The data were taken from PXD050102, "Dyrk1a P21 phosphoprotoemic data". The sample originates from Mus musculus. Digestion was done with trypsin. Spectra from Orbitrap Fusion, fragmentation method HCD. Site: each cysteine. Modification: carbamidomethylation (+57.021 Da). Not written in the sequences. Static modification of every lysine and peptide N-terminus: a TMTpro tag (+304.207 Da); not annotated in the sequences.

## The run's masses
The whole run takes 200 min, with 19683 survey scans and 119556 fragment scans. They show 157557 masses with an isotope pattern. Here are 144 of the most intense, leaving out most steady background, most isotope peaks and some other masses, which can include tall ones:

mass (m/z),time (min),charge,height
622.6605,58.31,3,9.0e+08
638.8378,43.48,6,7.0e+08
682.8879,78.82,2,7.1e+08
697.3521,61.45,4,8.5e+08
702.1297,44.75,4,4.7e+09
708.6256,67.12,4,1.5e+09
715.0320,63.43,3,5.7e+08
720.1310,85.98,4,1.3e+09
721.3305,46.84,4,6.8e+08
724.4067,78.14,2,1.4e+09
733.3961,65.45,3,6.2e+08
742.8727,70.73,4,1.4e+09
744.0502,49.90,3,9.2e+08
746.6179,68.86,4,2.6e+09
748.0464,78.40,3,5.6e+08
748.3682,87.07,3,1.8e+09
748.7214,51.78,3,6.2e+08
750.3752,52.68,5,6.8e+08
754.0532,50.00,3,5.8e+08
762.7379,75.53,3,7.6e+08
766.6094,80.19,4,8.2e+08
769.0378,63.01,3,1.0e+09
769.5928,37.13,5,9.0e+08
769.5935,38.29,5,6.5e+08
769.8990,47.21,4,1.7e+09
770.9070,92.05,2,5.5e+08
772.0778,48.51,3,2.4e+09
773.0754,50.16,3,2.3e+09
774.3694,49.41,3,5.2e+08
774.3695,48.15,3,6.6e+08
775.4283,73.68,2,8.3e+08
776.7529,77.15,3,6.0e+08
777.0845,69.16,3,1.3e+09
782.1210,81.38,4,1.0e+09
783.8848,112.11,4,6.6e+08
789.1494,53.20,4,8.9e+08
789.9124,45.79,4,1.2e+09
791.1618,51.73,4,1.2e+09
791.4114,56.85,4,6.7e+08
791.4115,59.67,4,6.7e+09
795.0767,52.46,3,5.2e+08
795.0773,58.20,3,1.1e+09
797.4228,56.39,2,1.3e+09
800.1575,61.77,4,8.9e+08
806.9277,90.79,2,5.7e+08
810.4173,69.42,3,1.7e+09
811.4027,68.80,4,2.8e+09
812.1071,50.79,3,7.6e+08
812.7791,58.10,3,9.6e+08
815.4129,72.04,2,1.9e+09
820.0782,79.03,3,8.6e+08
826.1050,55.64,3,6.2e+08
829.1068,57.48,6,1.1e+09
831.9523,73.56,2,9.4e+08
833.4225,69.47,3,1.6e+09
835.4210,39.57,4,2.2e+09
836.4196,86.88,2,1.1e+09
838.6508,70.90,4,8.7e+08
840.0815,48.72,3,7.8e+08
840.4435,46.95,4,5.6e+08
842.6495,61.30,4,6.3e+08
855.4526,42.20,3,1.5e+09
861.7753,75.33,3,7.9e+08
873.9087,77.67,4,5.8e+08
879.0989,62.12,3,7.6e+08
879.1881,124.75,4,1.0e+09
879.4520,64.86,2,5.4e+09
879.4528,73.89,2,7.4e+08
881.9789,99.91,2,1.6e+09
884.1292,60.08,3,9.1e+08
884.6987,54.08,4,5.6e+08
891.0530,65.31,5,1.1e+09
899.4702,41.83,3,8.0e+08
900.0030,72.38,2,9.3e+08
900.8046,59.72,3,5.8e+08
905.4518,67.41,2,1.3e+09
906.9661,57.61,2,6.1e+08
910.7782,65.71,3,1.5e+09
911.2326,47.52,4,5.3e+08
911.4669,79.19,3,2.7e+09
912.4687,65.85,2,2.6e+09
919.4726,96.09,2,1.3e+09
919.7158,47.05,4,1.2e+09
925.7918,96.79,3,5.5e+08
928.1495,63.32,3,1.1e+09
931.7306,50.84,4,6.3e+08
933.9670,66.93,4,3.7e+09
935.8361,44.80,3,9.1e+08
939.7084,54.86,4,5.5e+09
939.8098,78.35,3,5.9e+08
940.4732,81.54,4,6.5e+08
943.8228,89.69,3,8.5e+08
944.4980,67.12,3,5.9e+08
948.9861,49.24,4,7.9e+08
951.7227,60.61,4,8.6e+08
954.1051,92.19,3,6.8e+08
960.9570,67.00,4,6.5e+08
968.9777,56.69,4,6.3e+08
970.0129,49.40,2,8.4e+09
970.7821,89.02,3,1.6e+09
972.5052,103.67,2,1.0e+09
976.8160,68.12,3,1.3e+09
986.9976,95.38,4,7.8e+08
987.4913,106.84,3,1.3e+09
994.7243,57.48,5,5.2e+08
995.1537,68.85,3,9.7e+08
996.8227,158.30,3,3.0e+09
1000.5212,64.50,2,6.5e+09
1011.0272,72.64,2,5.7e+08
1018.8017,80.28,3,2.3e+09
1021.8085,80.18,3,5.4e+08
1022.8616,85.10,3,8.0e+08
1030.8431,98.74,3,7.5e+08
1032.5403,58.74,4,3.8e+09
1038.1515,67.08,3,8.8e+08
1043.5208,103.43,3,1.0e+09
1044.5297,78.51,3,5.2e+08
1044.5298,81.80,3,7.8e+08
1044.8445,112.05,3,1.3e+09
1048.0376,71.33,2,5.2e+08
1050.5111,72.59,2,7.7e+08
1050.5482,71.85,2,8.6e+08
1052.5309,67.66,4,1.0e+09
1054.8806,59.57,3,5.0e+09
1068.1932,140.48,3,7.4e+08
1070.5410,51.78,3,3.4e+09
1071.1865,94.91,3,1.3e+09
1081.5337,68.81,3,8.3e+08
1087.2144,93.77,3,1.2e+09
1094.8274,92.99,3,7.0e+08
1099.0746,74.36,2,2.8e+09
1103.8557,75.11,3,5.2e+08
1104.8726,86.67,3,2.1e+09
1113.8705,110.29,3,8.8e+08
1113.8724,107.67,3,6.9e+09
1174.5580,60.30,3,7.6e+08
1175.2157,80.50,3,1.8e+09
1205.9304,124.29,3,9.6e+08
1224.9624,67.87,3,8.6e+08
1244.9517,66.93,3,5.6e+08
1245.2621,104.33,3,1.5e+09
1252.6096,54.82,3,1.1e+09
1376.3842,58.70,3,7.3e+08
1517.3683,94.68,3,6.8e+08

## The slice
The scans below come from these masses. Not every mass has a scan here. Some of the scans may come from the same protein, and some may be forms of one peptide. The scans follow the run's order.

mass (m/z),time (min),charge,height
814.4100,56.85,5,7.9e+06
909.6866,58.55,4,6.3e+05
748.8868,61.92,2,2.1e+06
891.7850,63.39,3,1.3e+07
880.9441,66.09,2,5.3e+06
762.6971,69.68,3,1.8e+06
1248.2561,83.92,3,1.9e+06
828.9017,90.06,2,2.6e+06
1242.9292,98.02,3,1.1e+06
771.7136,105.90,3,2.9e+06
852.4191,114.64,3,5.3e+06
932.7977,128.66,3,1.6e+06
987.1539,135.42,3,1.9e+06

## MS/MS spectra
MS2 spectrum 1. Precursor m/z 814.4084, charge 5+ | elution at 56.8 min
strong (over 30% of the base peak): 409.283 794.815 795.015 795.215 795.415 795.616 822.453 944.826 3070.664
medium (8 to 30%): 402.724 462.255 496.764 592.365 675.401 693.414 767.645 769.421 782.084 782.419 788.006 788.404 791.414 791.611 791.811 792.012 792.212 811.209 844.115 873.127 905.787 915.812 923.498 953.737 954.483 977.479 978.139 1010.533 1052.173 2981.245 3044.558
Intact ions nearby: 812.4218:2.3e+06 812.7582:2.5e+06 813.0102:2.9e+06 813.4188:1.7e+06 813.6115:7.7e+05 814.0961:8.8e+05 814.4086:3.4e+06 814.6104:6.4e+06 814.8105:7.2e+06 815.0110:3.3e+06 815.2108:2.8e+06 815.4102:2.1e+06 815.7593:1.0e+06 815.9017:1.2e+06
Explained peaks: y4(2+) 409.283, y21(3+) 905.787, y23(3+) 977.479, b3 592.365, b4 693.414, b5 822.453, b6 923.498, b7 1010.533, b4-H2O 675.401, precursor-H3PO4(5+) 794.815, precursor-H3PO4(5+) M+1 795.015, precursor-H3PO4(5+) M+2 795.215, precursor-H3PO4(5+) M+3 795.415
Suggested sequence: LSSTETSQSQSSHEEFRQEVTGSSAVS(ph)PIRK
Chance of being right: 0.60
Runners-up: LSSTETSQS(ph)QSSHEEFRQEVTGSSAVSPIRK 0.05; LSSTETSQSQSSHEEFRQEVTGSS(ph)AVSPIRK 0.05; LSSTETSQSQSS(ph)HEEFRQEVTGSSAVSPIRK 0.05

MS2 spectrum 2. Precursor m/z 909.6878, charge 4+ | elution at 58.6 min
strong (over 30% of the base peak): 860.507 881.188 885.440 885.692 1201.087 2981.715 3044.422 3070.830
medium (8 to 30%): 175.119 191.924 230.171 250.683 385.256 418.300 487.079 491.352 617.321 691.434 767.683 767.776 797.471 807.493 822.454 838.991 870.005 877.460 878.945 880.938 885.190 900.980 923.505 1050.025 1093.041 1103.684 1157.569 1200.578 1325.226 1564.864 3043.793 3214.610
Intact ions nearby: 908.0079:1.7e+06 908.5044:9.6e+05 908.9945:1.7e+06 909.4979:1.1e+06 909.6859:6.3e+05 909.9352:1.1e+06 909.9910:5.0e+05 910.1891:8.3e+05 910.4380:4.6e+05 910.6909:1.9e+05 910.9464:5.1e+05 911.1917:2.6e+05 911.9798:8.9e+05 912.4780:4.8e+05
Explained peaks: y1 175.119, y3 385.256, b1 418.300, b5 822.454, b6 923.505, y20-H3PO4(2+) 1093.041, y22-H3PO4(2+) 1200.578, precursor-H3PO4(4+) 885.190, precursor-H3PO4(4+) M+1 885.440, precursor-H3PO4(4+) M+2 885.692, y22-H3PO4(2+) M+1 1201.087
Suggested sequence: LSSTETSQSQSSHEEFRQEVTGSSAVS(ph)PIR
Chance of being right: 0.35
Runners-up: LSSTETSQSQSSHEEFRQEVTGSS(ph)AVSPIR 0.05; LSSTETSQSQSSHEEFRQEVTGS(ph)SAVSPIR 0.05

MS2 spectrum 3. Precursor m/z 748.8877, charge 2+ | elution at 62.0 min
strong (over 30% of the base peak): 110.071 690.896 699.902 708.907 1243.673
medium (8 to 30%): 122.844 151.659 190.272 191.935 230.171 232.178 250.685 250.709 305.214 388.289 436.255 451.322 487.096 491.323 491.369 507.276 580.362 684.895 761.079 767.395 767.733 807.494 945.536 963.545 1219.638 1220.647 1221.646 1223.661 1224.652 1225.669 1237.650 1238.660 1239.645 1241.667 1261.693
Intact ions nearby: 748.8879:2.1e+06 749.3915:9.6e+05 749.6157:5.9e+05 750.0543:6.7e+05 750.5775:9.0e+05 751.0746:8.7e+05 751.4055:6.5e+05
Explained peaks: y1 451.322, y2 580.362, y4 807.494, b1 436.255, y6-H3PO4 963.545, precursor-H3PO4(2+) 699.902, whole tag 305.214
Suggested sequence: MSS(ph)LNEK
Chance of being right: 0.60
Runners-up: MS(ph)SLNEK 0.40

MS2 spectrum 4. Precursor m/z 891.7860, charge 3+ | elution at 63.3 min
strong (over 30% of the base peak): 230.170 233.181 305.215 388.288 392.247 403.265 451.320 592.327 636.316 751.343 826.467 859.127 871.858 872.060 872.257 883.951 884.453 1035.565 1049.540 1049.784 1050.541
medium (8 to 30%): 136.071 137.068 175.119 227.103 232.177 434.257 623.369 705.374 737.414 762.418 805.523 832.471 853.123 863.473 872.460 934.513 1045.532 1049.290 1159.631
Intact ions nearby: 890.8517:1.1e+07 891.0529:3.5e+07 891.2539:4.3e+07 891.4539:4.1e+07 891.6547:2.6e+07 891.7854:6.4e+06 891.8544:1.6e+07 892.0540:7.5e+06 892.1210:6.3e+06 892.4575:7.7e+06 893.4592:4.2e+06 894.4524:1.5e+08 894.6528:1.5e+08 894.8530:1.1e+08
Explained peaks: y1 175.119, y4 805.523, y4(2+) 403.265, b1 392.247, b6 863.473, b7 934.513, b8 1035.565, precursor-H3PO4(3+) 859.127, whole tag 305.215
Suggested sequence: SPTSSVATPSSTIS(ph)T(ph)PTKR
Chance of being right: 0.20
Runners-up: SPTSSVATPS(ph)STIST(ph)PTKR 0.15; SPTSSVATPSS(ph)TIST(ph)PTKR 0.15; SPTSSVATPSST(ph)IST(ph)PTKR 0.10

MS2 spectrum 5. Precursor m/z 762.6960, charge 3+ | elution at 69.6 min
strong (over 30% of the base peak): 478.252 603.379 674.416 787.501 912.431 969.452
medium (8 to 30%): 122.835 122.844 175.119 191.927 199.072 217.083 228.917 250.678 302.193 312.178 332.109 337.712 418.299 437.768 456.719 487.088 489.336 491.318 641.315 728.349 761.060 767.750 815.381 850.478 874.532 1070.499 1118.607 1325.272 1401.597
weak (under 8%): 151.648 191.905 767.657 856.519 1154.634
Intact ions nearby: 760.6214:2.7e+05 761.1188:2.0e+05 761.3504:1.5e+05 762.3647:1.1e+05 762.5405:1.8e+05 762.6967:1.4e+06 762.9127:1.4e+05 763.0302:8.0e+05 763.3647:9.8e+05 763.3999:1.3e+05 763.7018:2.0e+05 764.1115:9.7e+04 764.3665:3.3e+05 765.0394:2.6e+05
Explained peaks: y1 175.119, y2 312.178, b1 418.299, b2 489.336, b3 603.379, b4 674.416, b5 787.501, b6 874.532, b8 1118.607, y4-H3PO4 478.252, y5-H3PO4 641.315, y6-H3PO4 728.349, y7-H3PO4 815.381, y8-H3PO4 912.431, y8-H3PO4(2+) 456.719, y9-H3PO4 969.452, y10-H3PO4 1070.499, y13-H3PO4 1401.597, b6-H2O 856.519, int(SE-H2O) 199.072, int(SE) 217.083, int(SED) 332.109
Suggested sequence: LANALSEDTGPSSYPS(ph)HR
Chance of being right: 0.99

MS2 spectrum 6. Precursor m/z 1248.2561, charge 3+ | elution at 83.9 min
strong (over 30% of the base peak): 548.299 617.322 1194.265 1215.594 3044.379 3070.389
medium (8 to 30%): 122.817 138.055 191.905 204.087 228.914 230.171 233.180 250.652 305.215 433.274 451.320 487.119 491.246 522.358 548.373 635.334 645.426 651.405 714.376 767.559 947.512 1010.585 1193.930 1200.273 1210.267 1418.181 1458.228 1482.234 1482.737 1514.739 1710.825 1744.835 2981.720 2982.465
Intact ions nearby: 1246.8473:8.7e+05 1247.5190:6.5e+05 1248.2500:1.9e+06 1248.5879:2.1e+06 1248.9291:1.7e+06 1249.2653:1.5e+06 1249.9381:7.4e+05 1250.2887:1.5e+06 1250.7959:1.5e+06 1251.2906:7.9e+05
Explained peaks: y1 451.320, y2 522.358, y3 651.405, y6 1010.585, b1 433.274, b2 548.299, b3-H3PO4 617.322, b4-H3PO4 714.376, whole tag 305.215
Suggested sequence: QDS(ph)PPPPYDTYPRPPSM(ox)SCASPYVEAK with an M+1 precursor
Chance of being right: 0.25
Runners-up: QDSPPPPYDTYPRPPSM(ox)SCAS(ph)PYVEAK with an M+1 precursor 0.20; QDSPPPPY(ph)DTYPRPPSM(ox)SCASPYVEAK with an M+1 precursor 0.15; QDSPPPPYDT(ph)YPRPPSM(ox)SCASPYVEAK with an M+1 precursor 0.10

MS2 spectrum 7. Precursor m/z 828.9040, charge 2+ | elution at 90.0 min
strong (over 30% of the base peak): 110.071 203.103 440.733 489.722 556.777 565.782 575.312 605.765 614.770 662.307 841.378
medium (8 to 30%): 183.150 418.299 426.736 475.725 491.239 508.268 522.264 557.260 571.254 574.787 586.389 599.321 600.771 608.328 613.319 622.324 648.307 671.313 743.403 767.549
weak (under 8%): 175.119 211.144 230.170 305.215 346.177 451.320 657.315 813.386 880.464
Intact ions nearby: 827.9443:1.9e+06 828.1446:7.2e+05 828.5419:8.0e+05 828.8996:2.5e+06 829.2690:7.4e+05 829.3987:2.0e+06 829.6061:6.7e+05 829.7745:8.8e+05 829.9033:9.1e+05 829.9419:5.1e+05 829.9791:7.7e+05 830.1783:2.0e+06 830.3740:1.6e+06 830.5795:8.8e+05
Explained peaks: y2 203.103, b5 841.378, b6(2+) 489.722, b7(2+) 571.254, b8(2+) 614.770, b9(2+) 671.313, b3-H3PO4 575.312, b5-H3PO4 743.403, b6-H3PO4 880.464, b6-H3PO4(2+) 440.733, b7-H3PO4(2+) 522.264, b8-H3PO4(2+) 565.782, b8-H2O(2+) 605.765, b9-H3PO4(2+) 622.324, b9-H2O(2+) 662.307, a5 813.386, int(LP-CO) 183.150, int(LP) 211.144, imm. H 110.071, whole tag 305.215
Suggested sequence: SNS(ph)PAHYSLLPS
Chance of being right: 0.80
Runners-up: S(ph)NSPAHYSLLPS 0.15

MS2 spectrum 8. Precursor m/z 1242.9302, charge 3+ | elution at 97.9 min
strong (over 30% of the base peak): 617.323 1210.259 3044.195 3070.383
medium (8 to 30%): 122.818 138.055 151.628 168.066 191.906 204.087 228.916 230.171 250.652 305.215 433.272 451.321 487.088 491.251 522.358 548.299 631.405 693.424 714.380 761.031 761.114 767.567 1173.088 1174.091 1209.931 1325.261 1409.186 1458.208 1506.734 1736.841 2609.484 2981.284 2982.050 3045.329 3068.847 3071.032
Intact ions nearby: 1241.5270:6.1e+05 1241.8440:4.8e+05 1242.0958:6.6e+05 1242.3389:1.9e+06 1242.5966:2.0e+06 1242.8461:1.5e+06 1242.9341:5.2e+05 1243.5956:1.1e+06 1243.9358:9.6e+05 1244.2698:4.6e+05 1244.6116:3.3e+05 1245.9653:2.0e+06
Explained peaks: y1 451.321, y2 522.358, y18(2+) 1173.088, y22(2+) 1409.186, b1 433.272, b2 548.299, b3-H3PO4 617.323, b4-H3PO4 714.380, precursor-H3PO4(3+) 1209.931, whole tag 305.215, precursor-H3PO4(3+) M+1 1210.259
Suggested sequence: QDS(ph)PPPPYDTYPRPPSMSCASPYVEAK with an M+1 precursor
Chance of being right: 0.90

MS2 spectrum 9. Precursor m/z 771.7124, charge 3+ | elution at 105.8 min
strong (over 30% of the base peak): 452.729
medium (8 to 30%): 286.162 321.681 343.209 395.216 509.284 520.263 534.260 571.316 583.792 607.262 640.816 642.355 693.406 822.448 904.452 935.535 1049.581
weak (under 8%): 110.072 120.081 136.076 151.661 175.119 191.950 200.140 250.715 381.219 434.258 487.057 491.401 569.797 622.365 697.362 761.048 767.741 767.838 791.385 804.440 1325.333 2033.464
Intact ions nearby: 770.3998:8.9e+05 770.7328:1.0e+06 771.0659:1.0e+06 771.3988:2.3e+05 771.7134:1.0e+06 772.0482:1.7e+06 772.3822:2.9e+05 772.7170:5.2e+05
Explained peaks: y1 175.119, y3 343.209, y5 607.262, y7 791.385, b1 434.258, b2 571.316, b2(2+) 286.162, b3 642.355, b3(2+) 321.681, b4(2+) 395.216, b5 904.452, b5(2+) 452.729, b6(2+) 534.260, b7(2+) 583.792, b8(2+) 640.816, b9(2+) 697.362, y5-H3PO4 509.284, y6-H3PO4 622.365, y7-H3PO4 693.406, y8-H3PO4 822.448, y9-H3PO4 935.535, y10-H3PO4 1049.581, imm. H 110.072, imm. F 120.081, imm. Y 136.076
Suggested sequence: EHAFDYVNIEALPS(ph)PAR
Chance of being right: 0.99

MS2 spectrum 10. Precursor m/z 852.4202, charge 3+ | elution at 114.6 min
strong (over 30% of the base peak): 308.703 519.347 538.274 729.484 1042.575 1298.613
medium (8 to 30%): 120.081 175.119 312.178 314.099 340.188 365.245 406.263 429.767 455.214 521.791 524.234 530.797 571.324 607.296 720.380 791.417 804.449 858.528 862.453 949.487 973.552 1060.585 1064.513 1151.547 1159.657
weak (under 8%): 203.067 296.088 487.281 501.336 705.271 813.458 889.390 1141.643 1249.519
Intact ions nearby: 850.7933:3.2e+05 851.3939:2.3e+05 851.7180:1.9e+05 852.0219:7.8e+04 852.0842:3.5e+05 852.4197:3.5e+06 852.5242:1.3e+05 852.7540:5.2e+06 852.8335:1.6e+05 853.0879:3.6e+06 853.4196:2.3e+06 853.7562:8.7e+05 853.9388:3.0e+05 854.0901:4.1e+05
Explained peaks: y1 175.119, y2 312.178, y4 538.274, y5 705.271, y7 889.390, y9(2+) 524.234, y11 1249.519, b1 406.263, b2 519.347, b4 729.484, b5 858.528, b6 973.552, b7 1060.585, b8 1159.657, y5-H3PO4 607.296, y6-H3PO4 720.380, y7-H3PO4 791.417, y8-H3PO4 862.453, y9-H3PO4 949.487, y10-H3PO4 1064.513, y11-H3PO4 1151.547, y12-H3PO4 1298.613, b2-H2O 501.336, b7-H2O 1042.575, b8-H2O 1141.643, int(DS) 203.067, int(PLE) 340.188, int(PLED) 455.214, imm. F 120.081
Suggested sequence: TLPLEDSVFSDSAAIS(ph)PEHR
Chance of being right: 0.99

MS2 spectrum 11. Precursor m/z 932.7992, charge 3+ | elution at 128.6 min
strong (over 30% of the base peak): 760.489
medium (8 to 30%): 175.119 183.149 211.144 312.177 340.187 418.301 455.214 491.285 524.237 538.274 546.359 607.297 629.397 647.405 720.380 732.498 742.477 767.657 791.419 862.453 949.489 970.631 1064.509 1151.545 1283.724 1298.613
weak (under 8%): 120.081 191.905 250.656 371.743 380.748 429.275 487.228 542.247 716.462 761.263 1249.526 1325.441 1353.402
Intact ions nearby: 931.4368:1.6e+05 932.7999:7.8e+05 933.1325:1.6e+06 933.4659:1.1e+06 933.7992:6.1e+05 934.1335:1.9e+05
Compared with scan 10, the neutral mass is about 241.14 Da heavier. Recurring here: that scan's y1, y2, y4, y9(2+) and y11. Moved by the same mass: that scan's b1 to 647.405 (b3 here), b2 to 760.489 (b4 here), b4 to 970.631 (b6 here).
Explained peaks: y1 175.119, y2 312.177, y4 538.274, y9(2+) 524.237, y11 1249.526, b1 418.301, b2 546.359, b3 647.405, b4 760.489, b6 970.631, y5-H3PO4 607.297, y6-H3PO4 720.380, y7-H3PO4 791.419, y8-H3PO4 862.453, y9-H3PO4 949.489, y10-H3PO4 1064.509, y11-H3PO4 1151.545, y12-H3PO4 1298.613, b3-H2O 629.397, b4-H2O 742.477, b9-H2O 1283.724, a4 732.498, int(LP-CO) 183.149, int(LP) 211.144, int(PLE) 340.187, int(PLED) 455.214, int(PLEDS) 542.247, imm. F 120.081
Suggested sequence: LQTLPLEDSVFSDSAAIS(ph)PEHR
Chance of being right: 0.99

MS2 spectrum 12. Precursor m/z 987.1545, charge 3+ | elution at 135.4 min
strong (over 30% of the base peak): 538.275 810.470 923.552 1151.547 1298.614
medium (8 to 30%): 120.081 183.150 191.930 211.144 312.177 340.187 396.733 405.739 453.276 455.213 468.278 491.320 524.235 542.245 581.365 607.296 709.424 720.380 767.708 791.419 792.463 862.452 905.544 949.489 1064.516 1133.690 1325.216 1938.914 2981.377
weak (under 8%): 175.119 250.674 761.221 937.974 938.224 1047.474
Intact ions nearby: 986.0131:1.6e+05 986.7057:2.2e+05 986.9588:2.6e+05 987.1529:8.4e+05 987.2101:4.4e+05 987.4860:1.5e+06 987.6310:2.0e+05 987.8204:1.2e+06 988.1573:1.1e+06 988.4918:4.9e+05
Compared with scan 11, this peptide measures about 163.07 Da heavier. The peaks in common include that scan's y1, y2, y4 and y9(2+). Shifted by that mass: scan 11's b1 to 581.365 (b2 here), b2 to 709.424 (b3 here), b3 to 810.470 (b4 here), b4 to 923.552 (b5 here), b6 to 1133.690 (b7 here).
Explained peaks: y1 175.119, y2 312.177, y4 538.275, y9(2+) 524.235, b1 468.278, b2 581.365, b3 709.424, b4 810.470, b5 923.552, b7 1133.690, y5-H3PO4 607.296, y6-H3PO4 720.380, y7-H3PO4 791.419, y8-H3PO4 862.452, y9-H3PO4 949.489, y10-H3PO4 1064.516, y11-H3PO4 1151.547, y12-H3PO4 1298.614, y18-H3PO4 1938.914, b4-H2O 792.463, b5-H2O 905.544, int(LP-CO) 183.150, int(LP) 211.144, int(PLE) 340.187, int(PLED) 455.213, int(PLEDS) 542.245, imm. F 120.081
Suggested sequence: YLQTLPLEDSVFSDSAAIS(ph)PEHR
Chance of being right: 0.99

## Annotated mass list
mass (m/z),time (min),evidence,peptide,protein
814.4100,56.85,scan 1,LSSTETSQSQSSHEEFRQEVTGSSAVS(ph)PIRK (uncertain),"Cnksr2, if the peptide is right"
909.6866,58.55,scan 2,LSSTETSQSQSSHEEFRQEVTGSSAVS(ph)PIR (only a guess),"Cnksr2, if the peptide is right"
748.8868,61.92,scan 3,MSS(ph)LNEK (site uncertain),Cmklr1
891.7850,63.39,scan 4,SPTSSVATPSSTIS(ph)T(ph)PTKR (only a guess),"Cnksr2, if the peptide is right"
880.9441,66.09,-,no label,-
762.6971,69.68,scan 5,LANALSEDTGPSSYPS(ph)HR,Cmklr1
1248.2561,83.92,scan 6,QDS(ph)PPPPYDTYPRPPSM(ox)SCASPYVEAK with an M+1 precursor (only a guess),"Cnksr2, if the peptide is right"
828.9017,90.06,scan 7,SNS(ph)PAHYSLLPS (site uncertain),Cnksr2
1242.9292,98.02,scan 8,QDS(ph)PPPPYDTYPRPPSMSCASPYVEAK with an M+1 precursor,Cnksr2
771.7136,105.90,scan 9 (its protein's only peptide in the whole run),EHAFDYVNIEALPS(ph)PAR,Rwdd2b (rests on one peptide)
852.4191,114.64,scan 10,TLPLEDSVFSDSAAIS(ph)PEHR,Cnksr2
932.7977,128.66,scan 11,LQTLPLEDSVFSDSAAIS(ph)PEHR,Cnksr2
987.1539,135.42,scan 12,YLQTLPLEDSVFSDSAAIS(ph)PEHR,Cnksr2

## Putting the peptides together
- Scans 3 and 5: 2 peptides of Chemerin-like receptor 1 (Cmklr1, P97468). These scans cover residues 332-349 and 354-360 of its 371 residues.
- Scans 7, 8, 10, 11 and 12: 5 peptides of Connector enhancer of kinase suppressor of ras 2 (Cnksr2, Q80YA9). These scans cover residues 503-514, 700-726 and 783-805 of its 1032 residues. Scans 1, 2, 4 and 6 may belong here too.